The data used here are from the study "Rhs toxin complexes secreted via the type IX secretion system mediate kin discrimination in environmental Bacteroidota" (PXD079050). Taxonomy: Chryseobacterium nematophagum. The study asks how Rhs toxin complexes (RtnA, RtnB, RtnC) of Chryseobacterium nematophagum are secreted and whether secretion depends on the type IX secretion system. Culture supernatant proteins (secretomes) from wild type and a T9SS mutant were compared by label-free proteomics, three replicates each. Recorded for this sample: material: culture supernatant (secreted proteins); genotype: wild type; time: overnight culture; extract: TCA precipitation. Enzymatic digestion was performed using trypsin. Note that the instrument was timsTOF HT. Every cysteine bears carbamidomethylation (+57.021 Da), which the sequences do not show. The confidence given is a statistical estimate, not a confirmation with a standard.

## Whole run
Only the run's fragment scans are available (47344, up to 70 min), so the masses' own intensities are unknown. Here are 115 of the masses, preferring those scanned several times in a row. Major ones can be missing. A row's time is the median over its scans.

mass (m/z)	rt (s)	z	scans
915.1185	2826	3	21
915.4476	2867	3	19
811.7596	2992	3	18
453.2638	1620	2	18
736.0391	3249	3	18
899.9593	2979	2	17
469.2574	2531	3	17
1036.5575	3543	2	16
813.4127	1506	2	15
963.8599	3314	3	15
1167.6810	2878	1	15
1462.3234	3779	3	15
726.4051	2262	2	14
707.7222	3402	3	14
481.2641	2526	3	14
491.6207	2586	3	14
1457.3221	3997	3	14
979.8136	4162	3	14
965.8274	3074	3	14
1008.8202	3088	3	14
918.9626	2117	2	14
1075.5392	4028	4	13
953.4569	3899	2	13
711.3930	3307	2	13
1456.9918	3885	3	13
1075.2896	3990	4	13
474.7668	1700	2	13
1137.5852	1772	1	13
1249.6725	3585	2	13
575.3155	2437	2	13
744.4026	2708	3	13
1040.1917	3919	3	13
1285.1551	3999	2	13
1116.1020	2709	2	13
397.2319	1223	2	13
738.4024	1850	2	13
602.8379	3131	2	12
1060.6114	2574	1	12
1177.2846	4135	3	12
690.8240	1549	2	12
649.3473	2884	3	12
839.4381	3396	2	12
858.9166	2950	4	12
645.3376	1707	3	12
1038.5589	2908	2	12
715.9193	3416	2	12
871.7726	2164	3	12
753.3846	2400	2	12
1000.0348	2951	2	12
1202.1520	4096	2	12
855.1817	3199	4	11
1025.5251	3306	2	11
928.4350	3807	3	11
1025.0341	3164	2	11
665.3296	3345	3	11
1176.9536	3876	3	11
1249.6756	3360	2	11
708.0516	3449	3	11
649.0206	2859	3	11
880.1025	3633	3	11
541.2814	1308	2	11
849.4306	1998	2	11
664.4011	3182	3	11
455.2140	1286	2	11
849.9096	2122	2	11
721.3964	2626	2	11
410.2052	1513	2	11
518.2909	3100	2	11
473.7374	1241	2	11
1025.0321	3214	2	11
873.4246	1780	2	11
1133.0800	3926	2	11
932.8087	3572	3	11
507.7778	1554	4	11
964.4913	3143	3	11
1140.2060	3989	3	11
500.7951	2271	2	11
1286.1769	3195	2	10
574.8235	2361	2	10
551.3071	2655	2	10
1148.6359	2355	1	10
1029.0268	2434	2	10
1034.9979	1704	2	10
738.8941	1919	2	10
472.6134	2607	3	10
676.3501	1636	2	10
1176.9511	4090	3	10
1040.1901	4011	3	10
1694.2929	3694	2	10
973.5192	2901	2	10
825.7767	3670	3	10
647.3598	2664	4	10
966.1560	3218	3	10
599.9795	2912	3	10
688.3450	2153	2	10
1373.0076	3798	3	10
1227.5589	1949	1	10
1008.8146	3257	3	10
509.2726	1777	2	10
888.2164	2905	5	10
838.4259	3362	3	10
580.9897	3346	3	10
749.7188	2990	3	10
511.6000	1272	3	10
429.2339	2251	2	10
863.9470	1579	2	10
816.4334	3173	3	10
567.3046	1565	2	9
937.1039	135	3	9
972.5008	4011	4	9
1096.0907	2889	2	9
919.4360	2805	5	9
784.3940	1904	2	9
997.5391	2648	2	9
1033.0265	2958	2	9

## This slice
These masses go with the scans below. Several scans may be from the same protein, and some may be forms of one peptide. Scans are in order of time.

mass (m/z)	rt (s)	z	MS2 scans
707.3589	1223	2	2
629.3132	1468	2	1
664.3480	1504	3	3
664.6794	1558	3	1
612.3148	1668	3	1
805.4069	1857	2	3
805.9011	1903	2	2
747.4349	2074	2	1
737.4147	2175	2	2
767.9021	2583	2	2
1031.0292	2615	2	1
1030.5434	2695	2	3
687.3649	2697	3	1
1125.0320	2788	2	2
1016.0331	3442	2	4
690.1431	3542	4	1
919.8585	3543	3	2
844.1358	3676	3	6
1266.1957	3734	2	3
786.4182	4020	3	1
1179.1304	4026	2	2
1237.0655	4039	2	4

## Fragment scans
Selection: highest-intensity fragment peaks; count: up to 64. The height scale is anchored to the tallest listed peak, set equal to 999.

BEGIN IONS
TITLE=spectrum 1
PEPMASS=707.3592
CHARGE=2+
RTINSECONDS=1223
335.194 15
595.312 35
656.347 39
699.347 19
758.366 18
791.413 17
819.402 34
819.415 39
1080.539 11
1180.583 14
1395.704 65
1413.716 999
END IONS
Peptide: RNASGAVYPYTSK
Match confidence: 90%
Alternatives: none
Source protein: T9SS C-terminal target domain-containing protein (D1632_13480, A0A3M7L7M7)
Explained peaks: 335.194 [y3] | 595.312 [y5] | 656.347 [b7] | 819.415 [b8] | 1180.583 [b11] | 1413.716 [precursor]

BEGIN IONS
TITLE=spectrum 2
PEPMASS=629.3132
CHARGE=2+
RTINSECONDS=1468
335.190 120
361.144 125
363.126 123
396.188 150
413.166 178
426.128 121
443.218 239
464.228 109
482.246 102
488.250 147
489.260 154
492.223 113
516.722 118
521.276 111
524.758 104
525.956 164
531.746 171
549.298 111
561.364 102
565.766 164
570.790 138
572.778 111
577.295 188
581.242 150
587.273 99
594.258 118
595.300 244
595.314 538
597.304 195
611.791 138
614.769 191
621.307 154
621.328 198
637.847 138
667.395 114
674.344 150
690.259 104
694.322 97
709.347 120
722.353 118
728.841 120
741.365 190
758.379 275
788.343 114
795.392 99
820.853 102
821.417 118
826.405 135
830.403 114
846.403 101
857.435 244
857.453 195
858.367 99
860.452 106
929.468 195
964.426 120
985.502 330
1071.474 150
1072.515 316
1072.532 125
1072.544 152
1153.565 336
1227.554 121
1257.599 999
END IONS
Peptide: NASGAVYPYTSK
Match confidence: 99%
Alternatives: none
Source protein: T9SS C-terminal target domain-containing protein (D1632_13480, A0A3M7L7M7)
Explained peaks: 335.190 [y3] | 595.314 [y5] | 758.379 [y6] | 857.435 [y7] | 985.502 [y9] | 1072.532 [y10] | 577.295 [y5-H2O]

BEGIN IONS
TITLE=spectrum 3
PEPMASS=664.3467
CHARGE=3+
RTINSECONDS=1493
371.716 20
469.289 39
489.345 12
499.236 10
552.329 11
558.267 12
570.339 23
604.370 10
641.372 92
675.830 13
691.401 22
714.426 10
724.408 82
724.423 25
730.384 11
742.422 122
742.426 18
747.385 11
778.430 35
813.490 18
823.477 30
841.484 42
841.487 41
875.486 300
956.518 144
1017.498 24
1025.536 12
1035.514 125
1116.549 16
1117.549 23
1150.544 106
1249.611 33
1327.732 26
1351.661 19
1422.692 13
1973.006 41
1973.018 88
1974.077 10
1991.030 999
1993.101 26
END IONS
Peptide: RQAITATVDCPSSDITKK
Match confidence: 99%
Alternatives: none
Source protein: T9SS C-terminal target domain-containing protein (D1632_13480, A0A3M7L7M7)
Explained peaks: 489.345 [y4] | 604.370 [y5] | 691.401 [y6] | 778.430 [y7] | 875.486 [y8] | 1035.514 [y9] | 1150.544 [y10] | 1249.611 [y11] | 675.830 [y12++] | 469.289 [b4] | 570.339 [b5] | 641.372 [b6] | 742.422 [b7] | 371.716 [b7++] | 841.487 [b8] | 956.518 [b9] | 1116.549 [b10] | 1017.498 [y9-H2O] | 552.329 [b5-H2O] | 724.408 [b7-H2O] | 823.477 [b8-H2O] | 714.426 [a7] | 813.490 [a8] | 1991.030 [precursor]

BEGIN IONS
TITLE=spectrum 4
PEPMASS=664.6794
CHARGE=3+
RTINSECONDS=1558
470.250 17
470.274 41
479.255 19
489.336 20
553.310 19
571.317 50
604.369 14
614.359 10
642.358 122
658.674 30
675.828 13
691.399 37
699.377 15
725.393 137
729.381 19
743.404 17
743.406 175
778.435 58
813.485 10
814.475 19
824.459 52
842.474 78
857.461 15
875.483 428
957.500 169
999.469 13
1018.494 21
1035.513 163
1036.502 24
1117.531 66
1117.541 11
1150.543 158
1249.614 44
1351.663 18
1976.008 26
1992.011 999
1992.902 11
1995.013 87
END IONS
Against scan 3, this peptide measures about 1.00 Da heavier. The peaks in common include that scan's y5, y6, y7, y8, y9, y10, y11 and y12++. Moved by the same mass: scan 3's b6 to 642.358, b7 to 743.404, b8 to 842.474, b9 to 957.500, b10 to 1117.531.
Peptide: RQ[Deamidated]AITATVDCPSSDITKK
Match confidence: 95%
Alternatives: none
Source protein: T9SS C-terminal target domain-containing protein (D1632_13480, A0A3M7L7M7)
Explained peaks: 489.336 [y4] | 604.369 [y5] | 691.399 [y6] | 778.435 [y7] | 875.483 [y8] | 1035.513 [y9] | 1150.543 [y10] | 1249.614 [y11] | 675.828 [y12++] | 470.274 [b4] | 571.317 [b5] | 642.358 [b6] | 743.404 [b7] | 842.474 [b8] | 957.500 [b9] | 479.255 [b9++] | 1117.531 [b10] | 1018.494 [y9-NH3] | 553.310 [b5-H2O] | 725.393 [b7-H2O] | 824.459 [b8-H2O] | 470.250 [b9-H2O++] | 614.359 [a6] | 814.475 [a8] | 658.674 [precursor-H2O+++] | 1992.011 [precursor]

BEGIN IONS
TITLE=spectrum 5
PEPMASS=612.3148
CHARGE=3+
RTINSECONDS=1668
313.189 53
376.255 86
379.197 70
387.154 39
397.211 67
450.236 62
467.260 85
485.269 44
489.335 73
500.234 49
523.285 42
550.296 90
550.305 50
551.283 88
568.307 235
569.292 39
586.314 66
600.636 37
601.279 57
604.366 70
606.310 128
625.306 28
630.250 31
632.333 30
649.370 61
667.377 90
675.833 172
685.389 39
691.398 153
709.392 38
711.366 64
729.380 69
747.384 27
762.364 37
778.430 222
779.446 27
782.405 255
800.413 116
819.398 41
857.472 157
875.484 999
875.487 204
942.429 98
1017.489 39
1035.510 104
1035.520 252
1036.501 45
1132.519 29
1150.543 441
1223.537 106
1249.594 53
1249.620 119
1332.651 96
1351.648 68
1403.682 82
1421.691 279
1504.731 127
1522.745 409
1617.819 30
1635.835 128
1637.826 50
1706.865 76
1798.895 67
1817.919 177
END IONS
Against scan 3, this peptide measures about 156.10 Da lighter. Recurring here: that scan's y5, y6, y7, y8, y9, y10, y11 and y12++. Shifted by that mass: that scan's b4 to 313.189 (b3 here), b6 to 485.269 (b5 here), b7 to 586.314 (b6 here), b8 to 685.389 (b7 here), b9 to 800.413 (b8 here).
Peptide: QAITATVDCPSSDITKK
Match confidence: 99%
Alternatives: none
Source protein: T9SS C-terminal target domain-containing protein (D1632_13480, A0A3M7L7M7)
Explained peaks: 376.255 [y3] | 489.335 [y4] | 604.366 [y5] | 691.398 [y6] | 778.430 [y7] | 875.484 [y8] | 1035.510 [y9] | 1150.543 [y10] | 1249.620 [y11] | 625.306 [y11++] | 675.833 [y12++] | 1421.691 [y13] | 1522.745 [y14] | 1635.835 [y15] | 1706.865 [y16] | 313.189 [b3] | 485.269 [b5] | 586.314 [b6] | 685.389 [b7] | 800.413 [b8] | 857.472 [y8-H2O] | 1017.489 [y9-H2O] | 1132.519 [y10-H2O] | 1332.651 [y12-H2O] | 1403.682 [y13-H2O] | 1504.731 [y14-H2O] | 1617.819 [y15-H2O] | 397.211 [b4-NH3] | 467.260 [b5-H2O] | 568.307 [b6-H2O] | 569.292 [b6-NH3] | 667.377 [b7-H2O] | 782.405 [b8-H2O] | 942.429 [b9-H2O] | 606.310 [precursor-H2O+++] | 500.234 [PSSDI internal] | 601.279 [PSSDIT internal]

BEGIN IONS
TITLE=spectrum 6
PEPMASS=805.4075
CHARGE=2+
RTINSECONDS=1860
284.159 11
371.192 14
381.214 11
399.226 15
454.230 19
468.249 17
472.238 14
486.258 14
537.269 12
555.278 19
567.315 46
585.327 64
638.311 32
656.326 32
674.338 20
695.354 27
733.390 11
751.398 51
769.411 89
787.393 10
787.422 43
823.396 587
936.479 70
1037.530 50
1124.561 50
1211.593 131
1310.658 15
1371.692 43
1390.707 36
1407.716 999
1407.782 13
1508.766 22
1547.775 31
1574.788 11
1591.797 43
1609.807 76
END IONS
Peptide: TTPVSSTIPSGNSFSK
Match confidence: 99%
Alternatives: none
Source protein: T9SS C-terminal target domain-containing protein (D1632_13480, A0A3M7L7M7)
Explained peaks: 381.214 [y3] | 468.249 [y4] | 823.396 [y8] | 936.479 [y9] | 1037.530 [y10] | 1124.561 [y11] | 1211.593 [y12] | 1310.658 [y13] | 1407.716 [y14] | 1508.766 [y15] | 399.226 [b4] | 486.258 [b5] | 674.338 [b7] | 787.422 [b8] | 695.354 [y14-H2O++] | 555.278 [b6-H2O] | 656.326 [b7-H2O] | 769.411 [b8-H2O] | 1609.807 [precursor] | 284.159 [PVS internal] | 371.192 [PVSS internal] | 472.238 [PVSST internal] | 585.327 [PVSSTI internal]

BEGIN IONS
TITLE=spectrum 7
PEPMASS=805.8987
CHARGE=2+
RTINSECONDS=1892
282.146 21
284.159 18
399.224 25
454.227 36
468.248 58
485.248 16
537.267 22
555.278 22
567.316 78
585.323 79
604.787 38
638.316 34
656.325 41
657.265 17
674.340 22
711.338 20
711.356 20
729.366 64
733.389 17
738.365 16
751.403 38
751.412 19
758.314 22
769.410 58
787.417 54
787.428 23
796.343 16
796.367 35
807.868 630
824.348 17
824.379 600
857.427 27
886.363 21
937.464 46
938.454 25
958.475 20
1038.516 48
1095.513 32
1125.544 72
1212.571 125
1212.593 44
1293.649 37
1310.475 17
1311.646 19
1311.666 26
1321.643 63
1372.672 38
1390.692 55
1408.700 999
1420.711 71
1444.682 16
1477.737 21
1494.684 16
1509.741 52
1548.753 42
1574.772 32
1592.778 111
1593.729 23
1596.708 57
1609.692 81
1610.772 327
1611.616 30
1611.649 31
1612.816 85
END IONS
Against scan 6, this peptide measures about 0.98 Da heavier. Recurring here: that scan's b4, b7, b8 and y4. Moved by the same mass: that scan's y8 to 824.379, y9 to 937.464, y10 to 1038.516, y11 to 1125.544, y12 to 1212.571.
Peptide: TTPVSSTIPSGN[Deamidated]SFSK
Match confidence: 90%
Alternatives: none
Source protein: T9SS C-terminal target domain-containing protein (D1632_13480, A0A3M7L7M7)
Explained peaks: 468.248 [y4] | 824.379 [y8] | 937.464 [y9] | 1038.516 [y10] | 1125.544 [y11] | 1212.571 [y12] | 1311.646 [y13] | 656.325 [y13++] | 1408.700 [y14] | 1509.741 [y15] | 399.224 [b4] | 674.340 [b7] | 787.417 [b8] | 1293.649 [y13-H2O] | 1390.692 [y14-H2O] | 282.146 [b3-H2O] | 555.278 [b6-H2O] | 769.410 [b8-H2O] | 284.159 [PVS internal] | 585.323 [PVSSTI internal]

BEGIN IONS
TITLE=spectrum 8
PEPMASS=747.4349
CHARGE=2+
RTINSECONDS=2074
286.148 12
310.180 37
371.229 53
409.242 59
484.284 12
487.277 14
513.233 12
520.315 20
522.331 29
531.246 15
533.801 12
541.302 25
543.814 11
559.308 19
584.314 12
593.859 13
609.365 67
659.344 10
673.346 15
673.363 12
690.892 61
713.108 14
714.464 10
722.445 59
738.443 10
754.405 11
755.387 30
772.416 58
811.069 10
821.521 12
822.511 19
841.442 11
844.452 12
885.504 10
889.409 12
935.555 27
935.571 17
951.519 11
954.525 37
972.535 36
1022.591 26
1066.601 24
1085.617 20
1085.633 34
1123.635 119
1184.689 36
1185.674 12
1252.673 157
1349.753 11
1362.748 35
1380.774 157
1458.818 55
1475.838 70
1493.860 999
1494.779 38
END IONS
Peptide: LKETSNVISIVYK
Match confidence: 99%
Alternatives: none
Source protein: T9SS C-terminal target domain-containing protein (D1632_13480, A0A3M7L7M7)
Explained peaks: 310.180 [y2] | 409.242 [y3] | 522.331 [y4] | 609.365 [y5] | 722.445 [y6] | 821.521 [y7] | 935.555 [y8] | 1022.591 [y9] | 1123.635 [y10] | 1252.673 [y11] | 1380.774 [y12] | 690.892 [y12++] | 371.229 [b3] | 559.308 [b5] | 673.346 [b6] | 772.416 [b7] | 885.504 [b8] | 972.535 [b9] | 1085.617 [b10] | 1184.689 [b11] | 1362.748 [y12-H2O] | 541.302 [b5-H2O] | 754.405 [b7-H2O] | 755.387 [b7-NH3] | 954.525 [b9-H2O] | 1493.860 [precursor]

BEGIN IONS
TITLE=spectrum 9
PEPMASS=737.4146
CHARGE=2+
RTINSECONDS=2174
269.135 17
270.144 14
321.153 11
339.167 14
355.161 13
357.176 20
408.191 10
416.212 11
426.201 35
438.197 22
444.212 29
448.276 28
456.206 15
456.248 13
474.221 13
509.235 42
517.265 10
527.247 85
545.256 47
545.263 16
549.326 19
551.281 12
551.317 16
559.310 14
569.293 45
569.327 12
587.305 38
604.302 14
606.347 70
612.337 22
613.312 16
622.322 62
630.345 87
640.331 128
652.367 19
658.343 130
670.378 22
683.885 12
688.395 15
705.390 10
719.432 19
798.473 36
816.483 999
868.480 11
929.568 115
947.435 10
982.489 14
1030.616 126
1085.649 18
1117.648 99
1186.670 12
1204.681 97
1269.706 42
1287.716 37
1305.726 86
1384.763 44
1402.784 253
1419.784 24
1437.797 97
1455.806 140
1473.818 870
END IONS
Peptide: APTSSTIPLGTSLTK
Match confidence: 99%
Alternatives: none
Source protein: T9SS C-terminal target domain-containing protein (D1632_13480, A0A3M7L7M7)
Explained peaks: 448.276 [y4] | 549.326 [y5] | 606.347 [y6] | 719.432 [y7] | 816.483 [y8] | 929.568 [y9] | 1030.616 [y10] | 1117.648 [y11] | 1204.681 [y12] | 1305.726 [y13] | 1402.784 [y14] | 270.144 [b3] | 357.176 [b4] | 444.212 [b5] | 545.256 [b6] | 658.343 [b7] | 868.480 [b9] | 798.473 [y8-H2O] | 1186.670 [y12-H2O] | 1287.716 [y13-H2O] | 1384.763 [y14-H2O] | 339.167 [b4-H2O] | 426.201 [b5-H2O] | 527.247 [b6-H2O] | 640.331 [b7-H2O] | 416.212 [a5] | 517.265 [a6] | 630.345 [a7] | 1473.818 [precursor] | 456.248 [PLGTS internal] | 474.221 [PTSST internal] | 569.327 [PLGTSL internal] | 587.305 [PTSSTI internal]

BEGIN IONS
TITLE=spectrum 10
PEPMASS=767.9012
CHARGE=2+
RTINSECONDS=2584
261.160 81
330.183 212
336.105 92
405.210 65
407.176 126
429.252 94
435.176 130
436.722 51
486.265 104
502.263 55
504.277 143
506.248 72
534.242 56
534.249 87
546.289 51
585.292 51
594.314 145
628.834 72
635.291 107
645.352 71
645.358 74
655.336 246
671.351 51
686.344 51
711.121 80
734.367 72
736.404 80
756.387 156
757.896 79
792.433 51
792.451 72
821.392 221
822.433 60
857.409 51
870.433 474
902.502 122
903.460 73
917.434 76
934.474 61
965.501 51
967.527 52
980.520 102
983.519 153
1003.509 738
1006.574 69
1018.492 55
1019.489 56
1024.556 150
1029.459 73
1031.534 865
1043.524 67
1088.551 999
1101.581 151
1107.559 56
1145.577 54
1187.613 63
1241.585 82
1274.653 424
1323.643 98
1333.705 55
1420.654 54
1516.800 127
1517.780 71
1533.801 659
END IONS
Peptide: FISVGPLSVM[Oxidation]AQGGR
Match confidence: 99%
Alternatives: none
Source protein: T9SS C-terminal target domain-containing protein (D1632_13480, A0A3M7L7M7)
Explained peaks: 635.291 [y6] | 734.367 [y7] | 821.392 [y8] | 934.474 [y9] | 1031.534 [y10] | 1088.551 [y11] | 1187.613 [y12] | 594.314 [y12++] | 1274.653 [y13] | 261.160 [b2] | 504.277 [b5] | 917.434 [y9-NH3] | 967.527 [y10-CH4SO] | 1024.556 [y11-CH4SO] | 628.834 [y13-H2O++] | 330.183 [b3-H2O] | 429.252 [b4-H2O] | 486.265 [b5-H2O]

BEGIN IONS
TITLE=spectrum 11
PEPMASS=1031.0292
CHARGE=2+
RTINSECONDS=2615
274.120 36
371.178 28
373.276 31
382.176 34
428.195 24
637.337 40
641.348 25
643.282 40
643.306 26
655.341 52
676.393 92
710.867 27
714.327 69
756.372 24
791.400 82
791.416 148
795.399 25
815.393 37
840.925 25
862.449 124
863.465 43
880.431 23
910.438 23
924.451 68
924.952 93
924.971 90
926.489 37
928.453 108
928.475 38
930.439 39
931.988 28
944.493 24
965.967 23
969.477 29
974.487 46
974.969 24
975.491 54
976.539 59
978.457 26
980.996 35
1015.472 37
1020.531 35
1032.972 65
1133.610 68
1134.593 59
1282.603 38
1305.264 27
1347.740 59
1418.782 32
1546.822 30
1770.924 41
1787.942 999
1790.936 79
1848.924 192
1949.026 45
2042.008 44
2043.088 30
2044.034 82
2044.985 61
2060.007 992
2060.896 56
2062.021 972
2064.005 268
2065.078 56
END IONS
Peptide: ICPGSQATLSAIAN[Deamidated]SDTIIK
Match confidence: 99%
Alternatives: none
Source protein: T9SS C-terminal target domain-containing protein (D1632_13480, A0A3M7L7M7)
Explained peaks: 373.276 [y3] | 676.393 [y6] | 791.416 [y7] | 862.449 [y8] | 1133.610 [y11] | 1347.740 [y13] | 1418.782 [y14] | 1546.822 [y15] | 1787.942 [y18] | 974.487 [y19++] | 274.120 [b2] | 371.178 [b3] | 428.195 [b4] | 643.282 [b6] | 714.327 [b7] | 928.453 [b9] | 1015.472 [b10] | 1770.924 [y18-NH3] | 965.967 [y19-NH3++] | 910.438 [b9-H2O]

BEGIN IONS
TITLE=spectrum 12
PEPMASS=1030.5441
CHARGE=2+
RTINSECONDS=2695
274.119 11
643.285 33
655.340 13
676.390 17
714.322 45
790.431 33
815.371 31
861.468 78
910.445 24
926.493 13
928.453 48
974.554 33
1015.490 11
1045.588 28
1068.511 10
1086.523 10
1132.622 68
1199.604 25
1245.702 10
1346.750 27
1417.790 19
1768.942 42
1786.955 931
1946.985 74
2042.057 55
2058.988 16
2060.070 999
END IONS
Compared with scan 11, the neutral mass is about 0.97 Da lighter. Recurring here: that scan's b2, b6, b7, b9, b10 and y6. Shifted by that mass: that scan's y7 to 790.431, y8 to 861.468, y11 to 1132.622, y13 to 1346.750, y14 to 1417.790.
Peptide: ICPGSQATLSAIANSDTIIK
Match confidence: 99%
Alternatives: none
Source protein: T9SS C-terminal target domain-containing protein (D1632_13480, A0A3M7L7M7)
Explained peaks: 676.390 [y6] | 790.431 [y7] | 861.468 [y8] | 974.554 [y9] | 1045.588 [y10] | 1132.622 [y11] | 1245.702 [y12] | 1346.750 [y13] | 1417.790 [y14] | 1786.955 [y18] | 1946.985 [y19] | 274.119 [b2] | 643.285 [b6] | 714.322 [b7] | 815.371 [b8] | 928.453 [b9] | 1015.490 [b10] | 1086.523 [b11] | 1199.604 [b12] | 1768.942 [y18-H2O] | 910.445 [b9-H2O] | 1068.511 [b11-H2O] | 2060.070 [precursor]

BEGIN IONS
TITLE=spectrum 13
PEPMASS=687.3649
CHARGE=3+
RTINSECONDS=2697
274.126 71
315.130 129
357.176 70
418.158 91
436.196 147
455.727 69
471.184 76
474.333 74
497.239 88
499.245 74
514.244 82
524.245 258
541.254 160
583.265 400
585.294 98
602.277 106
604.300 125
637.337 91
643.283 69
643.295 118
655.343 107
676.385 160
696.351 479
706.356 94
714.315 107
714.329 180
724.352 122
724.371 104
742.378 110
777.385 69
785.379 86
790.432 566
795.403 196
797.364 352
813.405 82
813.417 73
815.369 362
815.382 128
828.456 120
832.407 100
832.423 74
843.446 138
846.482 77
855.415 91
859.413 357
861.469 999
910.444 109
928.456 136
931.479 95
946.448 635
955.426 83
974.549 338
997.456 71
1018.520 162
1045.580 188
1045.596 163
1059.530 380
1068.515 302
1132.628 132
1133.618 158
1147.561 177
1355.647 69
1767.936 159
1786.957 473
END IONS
Same neutral mass as scan 12, at another charge and at about the same time. Recurring here: scan 12's b9, y6, y7, y8, y9, y10, y11 and y18.
Peptide: ICPGSQATLSAIANSDTIIK
Match confidence: 99%
Alternatives: none
Source protein: T9SS C-terminal target domain-containing protein (D1632_13480, A0A3M7L7M7)
Explained peaks: 474.333 [y4] | 676.385 [y6] | 790.432 [y7] | 861.469 [y8] | 974.549 [y9] | 1045.596 [y10] | 1132.628 [y11] | 1786.957 [y18] | 274.126 [b2] | 643.283 [b6] | 714.329 [b7] | 815.369 [b8] | 928.456 [b9] | 843.446 [y8-H2O] | 797.364 [b8-H2O] | 910.444 [b9-H2O] | 1068.515 [b11-H2O] | 418.158 [NSDT internal]
Another precursor seems to contribute: NIESVEVIDGSGR/2 at m/z 687.84, with 357.176 [b3] | 832.423 [y8] | 1018.520 [y10] | 1147.561 [y11]

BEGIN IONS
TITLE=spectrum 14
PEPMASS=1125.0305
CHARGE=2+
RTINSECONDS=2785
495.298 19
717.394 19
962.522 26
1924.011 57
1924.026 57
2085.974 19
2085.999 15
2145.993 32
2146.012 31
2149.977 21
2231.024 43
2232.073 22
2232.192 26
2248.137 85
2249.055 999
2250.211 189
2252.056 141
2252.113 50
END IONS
Peptide: VPAINPLNGYEYYYSTDNR
Match confidence: 60%
Alternatives: none
Source protein: T9SS C-terminal target domain-containing protein (D1632_13480, A0A3M7L7M7), if the peptide is right
Explained peaks: 2149.977 [y18] | 495.298 [b5] | 2249.055 [precursor]

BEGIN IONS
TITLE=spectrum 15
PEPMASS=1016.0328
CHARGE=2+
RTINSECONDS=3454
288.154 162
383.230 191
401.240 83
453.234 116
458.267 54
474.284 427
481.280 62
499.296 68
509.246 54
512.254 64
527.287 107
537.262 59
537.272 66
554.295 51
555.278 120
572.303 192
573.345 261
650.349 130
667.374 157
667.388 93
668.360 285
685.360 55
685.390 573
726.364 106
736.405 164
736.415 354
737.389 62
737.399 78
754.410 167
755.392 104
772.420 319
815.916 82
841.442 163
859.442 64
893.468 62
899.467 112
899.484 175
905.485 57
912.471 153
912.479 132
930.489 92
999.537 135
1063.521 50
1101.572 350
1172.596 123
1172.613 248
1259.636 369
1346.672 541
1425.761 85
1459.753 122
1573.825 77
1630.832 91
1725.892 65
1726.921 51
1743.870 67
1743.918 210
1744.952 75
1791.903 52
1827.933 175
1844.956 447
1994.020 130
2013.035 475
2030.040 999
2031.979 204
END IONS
Peptide: SVTLGNLSSATTYYVWIR
Match confidence: 99%
Alternatives: none
Source protein: T9SS C-terminal target domain-containing protein (D1632_13480, A0A3M7L7M7)
Explained peaks: 474.284 [y3] | 573.345 [y4] | 736.415 [y5] | 899.484 [y6] | 1101.572 [y8] | 1172.613 [y9] | 1259.636 [y10] | 1346.672 [y11] | 1459.753 [y12] | 1573.825 [y13] | 1630.832 [y14] | 815.916 [y14++] | 1743.918 [y15] | 1844.956 [y16] | 288.154 [b3] | 401.240 [b4] | 458.267 [b5] | 572.303 [b6] | 685.390 [b7] | 772.420 [b8] | 859.442 [b9] | 930.489 [b10] | 1743.870 [b16] | 1725.892 [y15-H2O] | 1827.933 [y16-NH3] | 383.230 [b4-H2O] | 554.295 [b6-H2O] | 555.278 [b6-NH3] | 667.374 [b7-H2O] | 668.360 [b7-NH3] | 754.410 [b8-H2O] | 755.392 [b8-NH3] | 841.442 [b9-H2O] | 912.479 [b10-H2O]

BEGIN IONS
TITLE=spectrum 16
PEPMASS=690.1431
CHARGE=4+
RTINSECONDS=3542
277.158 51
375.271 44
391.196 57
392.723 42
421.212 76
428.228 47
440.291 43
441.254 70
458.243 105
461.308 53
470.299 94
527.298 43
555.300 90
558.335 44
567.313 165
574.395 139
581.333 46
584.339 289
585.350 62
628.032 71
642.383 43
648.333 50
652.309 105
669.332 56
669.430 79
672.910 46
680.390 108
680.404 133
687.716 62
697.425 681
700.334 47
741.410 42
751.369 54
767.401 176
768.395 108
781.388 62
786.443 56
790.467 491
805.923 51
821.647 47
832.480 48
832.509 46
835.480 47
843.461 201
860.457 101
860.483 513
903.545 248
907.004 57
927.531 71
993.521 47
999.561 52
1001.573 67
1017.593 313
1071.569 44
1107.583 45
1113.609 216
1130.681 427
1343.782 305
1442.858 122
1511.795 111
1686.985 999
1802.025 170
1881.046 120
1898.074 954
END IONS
Peptide: KEVINLYPNPFVNVINITDISKVK
Match confidence: 98%
Alternatives: none
Source protein: T9SS C-terminal target domain-containing protein (D1632_13480, A0A3M7L7M7)
Explained peaks: 461.308 [y4] | 574.395 [y5] | 790.467 [y7] | 903.545 [y8] | 1017.593 [y9] | 1130.681 [y10] | 1343.782 [y12] | 1442.858 [y13] | 1686.985 [y15] | 1898.074 [y17] | 687.716 [y18+++] | 470.299 [b4] | 584.339 [b5] | 697.425 [b6] | 860.483 [b7] | 1071.569 [b9] | 835.480 [y15-NH3++] | 1881.046 [y17-NH3] | 567.313 [b5-NH3] | 680.404 [b6-NH3] | 843.461 [b7-NH3] | 527.298 [b9-H2O++] | 1511.795 [b13-NH3] | 805.923 [b14-NH3++] | 669.430 [a6] | 391.196 [NLY internal] | 458.243 [NPFV internal] | 669.332 [PNPFVN internal]

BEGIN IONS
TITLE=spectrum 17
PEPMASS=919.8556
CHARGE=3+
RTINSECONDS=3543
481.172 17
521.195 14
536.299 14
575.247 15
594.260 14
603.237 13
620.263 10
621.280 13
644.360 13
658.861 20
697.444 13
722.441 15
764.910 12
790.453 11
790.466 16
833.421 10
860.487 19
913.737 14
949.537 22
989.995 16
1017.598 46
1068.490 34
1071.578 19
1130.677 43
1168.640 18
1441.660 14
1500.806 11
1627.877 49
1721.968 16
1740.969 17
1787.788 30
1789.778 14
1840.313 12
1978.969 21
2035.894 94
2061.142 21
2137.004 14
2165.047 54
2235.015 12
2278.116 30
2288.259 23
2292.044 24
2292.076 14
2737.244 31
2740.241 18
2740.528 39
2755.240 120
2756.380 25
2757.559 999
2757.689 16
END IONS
Same neutral mass as scan 16, in a different charge state and at about the same time. Recurring here: that scan's b7, b9, y7, y9 and y10.
Peptide: KEVINLYPNPFVNVINITDISKVK
Match confidence: 90%
Alternatives: none
Source protein: T9SS C-terminal target domain-containing protein (D1632_13480, A0A3M7L7M7)
Explained peaks: 790.466 [y7] | 1017.598 [y9] | 1130.677 [y10] | 949.537 [y17++] | 2061.142 [y18] | 2288.259 [y20] | 860.487 [b7] | 1071.578 [b9] | 536.299 [b9++] | 1168.640 [b10] | 764.910 [b13++] | 1627.877 [b14] | 1740.969 [b15] | 2757.559 [precursor]
Another precursor seems to contribute: YDANGVVTFDTQDTGFVHSSYGM[Oxidation]VK/3 at m/z 918.75, with 521.195 [b5] | 620.263 [b6] | 1787.788 [y16] | 2035.894 [y18]

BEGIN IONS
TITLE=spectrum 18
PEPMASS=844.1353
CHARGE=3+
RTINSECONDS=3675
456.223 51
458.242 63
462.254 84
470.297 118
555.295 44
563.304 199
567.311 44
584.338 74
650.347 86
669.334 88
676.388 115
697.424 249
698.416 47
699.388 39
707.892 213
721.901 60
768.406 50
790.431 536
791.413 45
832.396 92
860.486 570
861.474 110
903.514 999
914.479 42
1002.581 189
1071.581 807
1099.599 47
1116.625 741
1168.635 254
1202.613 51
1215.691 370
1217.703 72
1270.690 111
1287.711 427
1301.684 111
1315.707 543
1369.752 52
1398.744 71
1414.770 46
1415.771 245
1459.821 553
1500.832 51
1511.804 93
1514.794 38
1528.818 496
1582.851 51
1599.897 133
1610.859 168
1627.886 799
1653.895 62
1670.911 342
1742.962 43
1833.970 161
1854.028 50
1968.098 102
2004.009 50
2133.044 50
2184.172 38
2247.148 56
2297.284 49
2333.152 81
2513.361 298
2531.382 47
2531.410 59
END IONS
Relative to scan 16, the neutral mass is about 227.16 Da lighter. The peaks in common include scan 16's b4, b5, b6, b7 and b9. Moved by the same mass: that scan's y7 to 563.304 (y5 here), y8 to 676.388 (y6 here), y9 to 790.431 (y7 here), y10 to 903.514 (y8 here), y12 to 1116.625 (y10 here).
Peptide: KEVINLYPNPFVNVINITDISK
Match confidence: 99%
Alternatives: none
Source protein: T9SS C-terminal target domain-containing protein (D1632_13480, A0A3M7L7M7)
Explained peaks: 462.254 [y4] | 563.304 [y5] | 676.388 [y6] | 790.431 [y7] | 903.514 [y8] | 1002.581 [y9] | 1116.625 [y10] | 1215.691 [y11] | 1459.821 [y13] | 1670.911 [y15] | 1833.970 [y16] | 470.297 [b4] | 584.338 [b5] | 697.424 [b6] | 860.486 [b7] | 1071.581 [b9] | 1168.635 [b10] | 1315.707 [b11] | 1414.770 [b12] | 707.892 [b12++] | 1528.818 [b13] | 1627.886 [b14] | 1968.098 [b17] | 2184.172 [b19] | 1099.599 [y10-NH3] | 721.901 [y13-NH3++] | 1653.895 [y15-NH3] | 567.311 [b5-NH3] | 1511.804 [b13-NH3] | 1610.859 [b14-NH3] | 1287.711 [a11] | 1599.897 [a14] | 456.223 [PNPF internal] | 458.242 [NPFV internal] | 555.295 [PNPFV internal] | 669.334 [PNPFVN internal]

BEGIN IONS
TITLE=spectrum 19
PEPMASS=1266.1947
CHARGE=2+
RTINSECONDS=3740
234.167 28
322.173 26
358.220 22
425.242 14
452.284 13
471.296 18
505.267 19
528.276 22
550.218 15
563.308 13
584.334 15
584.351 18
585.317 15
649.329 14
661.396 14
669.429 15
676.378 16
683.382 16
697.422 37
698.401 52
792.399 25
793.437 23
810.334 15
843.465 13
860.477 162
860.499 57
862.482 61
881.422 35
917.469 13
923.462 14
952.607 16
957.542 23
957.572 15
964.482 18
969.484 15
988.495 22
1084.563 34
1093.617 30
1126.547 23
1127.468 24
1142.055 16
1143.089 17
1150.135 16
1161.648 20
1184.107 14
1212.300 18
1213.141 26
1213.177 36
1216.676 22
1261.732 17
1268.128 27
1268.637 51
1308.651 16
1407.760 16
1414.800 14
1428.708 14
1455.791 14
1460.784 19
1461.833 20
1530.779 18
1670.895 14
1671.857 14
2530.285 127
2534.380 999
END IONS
Peptide: unknown

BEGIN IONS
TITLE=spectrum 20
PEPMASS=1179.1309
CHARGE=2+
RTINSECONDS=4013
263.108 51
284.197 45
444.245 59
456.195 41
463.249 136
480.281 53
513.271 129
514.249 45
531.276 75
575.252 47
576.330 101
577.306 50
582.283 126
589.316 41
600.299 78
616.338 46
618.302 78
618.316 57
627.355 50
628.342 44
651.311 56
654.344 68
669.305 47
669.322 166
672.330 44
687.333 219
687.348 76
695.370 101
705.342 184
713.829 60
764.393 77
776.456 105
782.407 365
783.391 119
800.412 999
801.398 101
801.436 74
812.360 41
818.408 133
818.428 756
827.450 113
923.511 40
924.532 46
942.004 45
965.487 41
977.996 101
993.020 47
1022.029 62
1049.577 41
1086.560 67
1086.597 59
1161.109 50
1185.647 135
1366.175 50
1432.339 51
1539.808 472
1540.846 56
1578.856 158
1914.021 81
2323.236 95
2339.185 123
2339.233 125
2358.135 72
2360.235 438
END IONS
Peptide: ITTQSSSIPWAVYFTVLSQTK
Match confidence: 99%
Alternatives: none
Source protein: T9SS C-terminal target domain-containing protein (D1632_13480, A0A3M7L7M7)
Explained peaks: 463.249 [y4] | 576.330 [y5] | 776.456 [y7] | 923.511 [y8] | 1086.597 [y9] | 1185.647 [y10] | 1539.808 [y13] | 1914.021 [y17] | 444.245 [b4] | 531.276 [b5] | 618.302 [b6] | 705.342 [b7] | 818.428 [b8] | 513.271 [b5-H2O] | 514.249 [b5-NH3] | 600.299 [b6-H2O] | 687.333 [b7-H2O] | 800.412 [b8-H2O] | 801.398 [b8-NH3]

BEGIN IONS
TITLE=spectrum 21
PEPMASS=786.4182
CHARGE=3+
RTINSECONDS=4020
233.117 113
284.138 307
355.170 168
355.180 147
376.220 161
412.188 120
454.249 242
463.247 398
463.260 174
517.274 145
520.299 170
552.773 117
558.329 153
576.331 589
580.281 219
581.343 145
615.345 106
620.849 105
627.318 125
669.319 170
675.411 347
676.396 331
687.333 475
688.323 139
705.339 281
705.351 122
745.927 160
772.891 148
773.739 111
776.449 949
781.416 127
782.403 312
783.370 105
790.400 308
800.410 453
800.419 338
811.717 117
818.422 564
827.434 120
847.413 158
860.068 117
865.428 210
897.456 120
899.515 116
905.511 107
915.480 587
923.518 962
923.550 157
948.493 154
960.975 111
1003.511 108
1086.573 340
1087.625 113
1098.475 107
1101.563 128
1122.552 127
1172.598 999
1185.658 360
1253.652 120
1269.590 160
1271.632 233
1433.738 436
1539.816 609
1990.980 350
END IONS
Same neutral mass as scan 20, at another charge and at about the same time. Recurring here: that scan's b8, y4, y5, y7, y8, y9, y10 and y13.
Peptide: ITTQSSSIPWAVYFTVLSQTK
Match confidence: 99%
Alternatives: none
Source protein: T9SS C-terminal target domain-containing protein (D1632_13480, A0A3M7L7M7)
Explained peaks: 376.220 [y3] | 463.247 [y4] | 576.331 [y5] | 675.411 [y6] | 776.449 [y7] | 923.518 [y8] | 1086.573 [y9] | 1185.658 [y10] | 1539.816 [y13] | 705.339 [b7] | 818.422 [b8] | 915.480 [b9] | 1101.563 [b10] | 1172.598 [b11] | 558.329 [y5-H2O] | 905.511 [y8-H2O] | 948.493 [y17-H2O++] | 687.333 [b7-H2O] | 688.323 [b7-NH3] | 800.419 [b8-H2O] | 897.456 [b9-H2O] | 1253.652 [b12-H2O] | 284.138 [PW internal] | 412.188 [YFT internal]

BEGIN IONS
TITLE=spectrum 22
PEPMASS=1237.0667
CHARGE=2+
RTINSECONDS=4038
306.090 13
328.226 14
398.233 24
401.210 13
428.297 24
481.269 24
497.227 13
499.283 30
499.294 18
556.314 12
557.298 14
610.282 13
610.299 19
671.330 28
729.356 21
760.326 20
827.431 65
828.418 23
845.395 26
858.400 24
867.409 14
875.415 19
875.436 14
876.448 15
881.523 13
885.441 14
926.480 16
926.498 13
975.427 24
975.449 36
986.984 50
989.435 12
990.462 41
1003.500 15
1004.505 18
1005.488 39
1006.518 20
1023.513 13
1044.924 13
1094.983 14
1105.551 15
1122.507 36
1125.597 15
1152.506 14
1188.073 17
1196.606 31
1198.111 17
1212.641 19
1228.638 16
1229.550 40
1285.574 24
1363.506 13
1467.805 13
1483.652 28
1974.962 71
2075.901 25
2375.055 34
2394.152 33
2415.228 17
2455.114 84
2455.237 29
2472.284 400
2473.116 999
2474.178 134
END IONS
Peptide: VANITGN[Deamidated]GFDPTYFMSFYNWK
Match confidence: 85%
Alternatives: none
Source protein: T9SS C-terminal target domain-containing protein (D1632_13480, A0A3M7L7M7)
Explained peaks: 610.299 [y4] | 975.449 [y7] | 1122.507 [y8] | 1285.574 [y9] | 1483.652 [y11] | 2075.901 [y17] | 1094.983 [y18++] | 398.233 [b4] | 499.283 [b5] | 556.314 [b6] | 671.330 [b7] | 875.436 [b9] | 990.462 [b10] | 481.269 [b5-H2O] | 858.400 [b9-NH3] | 2473.116 [precursor]

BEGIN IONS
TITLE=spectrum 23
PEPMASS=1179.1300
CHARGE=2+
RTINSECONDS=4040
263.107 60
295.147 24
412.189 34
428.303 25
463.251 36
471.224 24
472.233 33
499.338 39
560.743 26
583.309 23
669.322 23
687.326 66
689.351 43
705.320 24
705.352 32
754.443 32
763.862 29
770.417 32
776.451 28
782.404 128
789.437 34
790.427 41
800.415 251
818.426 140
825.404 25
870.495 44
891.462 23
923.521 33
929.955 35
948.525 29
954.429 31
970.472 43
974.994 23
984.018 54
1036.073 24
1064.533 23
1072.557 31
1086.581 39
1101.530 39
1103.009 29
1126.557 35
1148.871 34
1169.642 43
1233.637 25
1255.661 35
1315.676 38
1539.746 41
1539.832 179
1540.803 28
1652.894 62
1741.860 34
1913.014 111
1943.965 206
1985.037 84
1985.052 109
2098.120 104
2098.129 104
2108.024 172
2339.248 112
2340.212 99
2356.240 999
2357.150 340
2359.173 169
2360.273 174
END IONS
The same precursor as scan 20 and at about the same time. The peaks in common include scan 20's b7, b8, y4, y7, y8, y9 and y13.
Peptide: ITTQSSSIPWAVYFTVLSQTK
Match confidence: 90%
Alternatives: none
Source protein: T9SS C-terminal target domain-containing protein (D1632_13480, A0A3M7L7M7)
Explained peaks: 463.251 [y4] | 776.451 [y7] | 923.521 [y8] | 1086.581 [y9] | 1539.832 [y13] | 770.417 [y13++] | 1652.894 [y14] | 705.352 [b7] | 818.426 [b8] | 687.326 [b7-H2O] | 800.415 [b8-H2O] | 790.427 [a8]

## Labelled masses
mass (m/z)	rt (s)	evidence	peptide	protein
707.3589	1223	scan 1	RNASGAVYPYTSK	T9SS C-terminal target domain-containing protein (A0A3M7L7M7)
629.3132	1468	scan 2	NASGAVYPYTSK	T9SS C-terminal target domain-containing protein (A0A3M7L7M7)
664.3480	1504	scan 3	RQAITATVDCPSSDITKK	T9SS C-terminal target domain-containing protein (A0A3M7L7M7)
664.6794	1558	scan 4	RQ[Deamidated]AITATVDCPSSDITKK	T9SS C-terminal target domain-containing protein (A0A3M7L7M7)
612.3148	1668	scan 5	QAITATVDCPSSDITKK	T9SS C-terminal target domain-containing protein (A0A3M7L7M7)
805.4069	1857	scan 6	TTPVSSTIPSGNSFSK	T9SS C-terminal target domain-containing protein (A0A3M7L7M7)
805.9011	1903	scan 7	TTPVSSTIPSGN[Deamidated]SFSK	T9SS C-terminal target domain-containing protein (A0A3M7L7M7)
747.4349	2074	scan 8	LKETSNVISIVYK	T9SS C-terminal target domain-containing protein (A0A3M7L7M7)
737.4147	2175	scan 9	APTSSTIPLGTSLTK	T9SS C-terminal target domain-containing protein (A0A3M7L7M7)
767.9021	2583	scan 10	FISVGPLSVM[Oxidation]AQGGR	T9SS C-terminal target domain-containing protein (A0A3M7L7M7)
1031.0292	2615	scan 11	ICPGSQATLSAIAN[Deamidated]SDTIIK	T9SS C-terminal target domain-containing protein (A0A3M7L7M7)
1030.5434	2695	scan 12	ICPGSQATLSAIANSDTIIK	T9SS C-terminal target domain-containing protein (A0A3M7L7M7)
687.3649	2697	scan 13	ICPGSQATLSAIANSDTIIK	T9SS C-terminal target domain-containing protein (A0A3M7L7M7)
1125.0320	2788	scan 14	VPAINPLNGYEYYYSTDNR (uncertain)	T9SS C-terminal target domain-containing protein (A0A3M7L7M7), if the peptide is right
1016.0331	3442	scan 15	SVTLGNLSSATTYYVWIR	T9SS C-terminal target domain-containing protein (A0A3M7L7M7)
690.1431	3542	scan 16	KEVINLYPNPFVNVINITDISKVK	T9SS C-terminal target domain-containing protein (A0A3M7L7M7)
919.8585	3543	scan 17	KEVINLYPNPFVNVINITDISKVK	T9SS C-terminal target domain-containing protein (A0A3M7L7M7)
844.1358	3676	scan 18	KEVINLYPNPFVNVINITDISK	T9SS C-terminal target domain-containing protein (A0A3M7L7M7)
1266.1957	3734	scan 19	unlabelled	-
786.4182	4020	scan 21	ITTQSSSIPWAVYFTVLSQTK	T9SS C-terminal target domain-containing protein (A0A3M7L7M7)
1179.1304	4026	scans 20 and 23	ITTQSSSIPWAVYFTVLSQTK	T9SS C-terminal target domain-containing protein (A0A3M7L7M7)
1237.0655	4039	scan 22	VANITGN[Deamidated]GFDPTYFMSFYNWK	T9SS C-terminal target domain-containing protein (A0A3M7L7M7)

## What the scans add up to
- Scans 1, 2, 3, 4, 5, 6, 7, 8, 9, 10, 11, 12, 13, 15, 16, 17, 18, 20, 21, 22 and 23: 14 peptides of T9SS C-terminal target domain-containing protein (D1632_13480, A0A3M7L7M7). These scans cover residues 169-181, 298-312, 550-583, 617-636, 673-708, 780-813 and 822-862 of its 913 residues. Scan 14 may belong here too.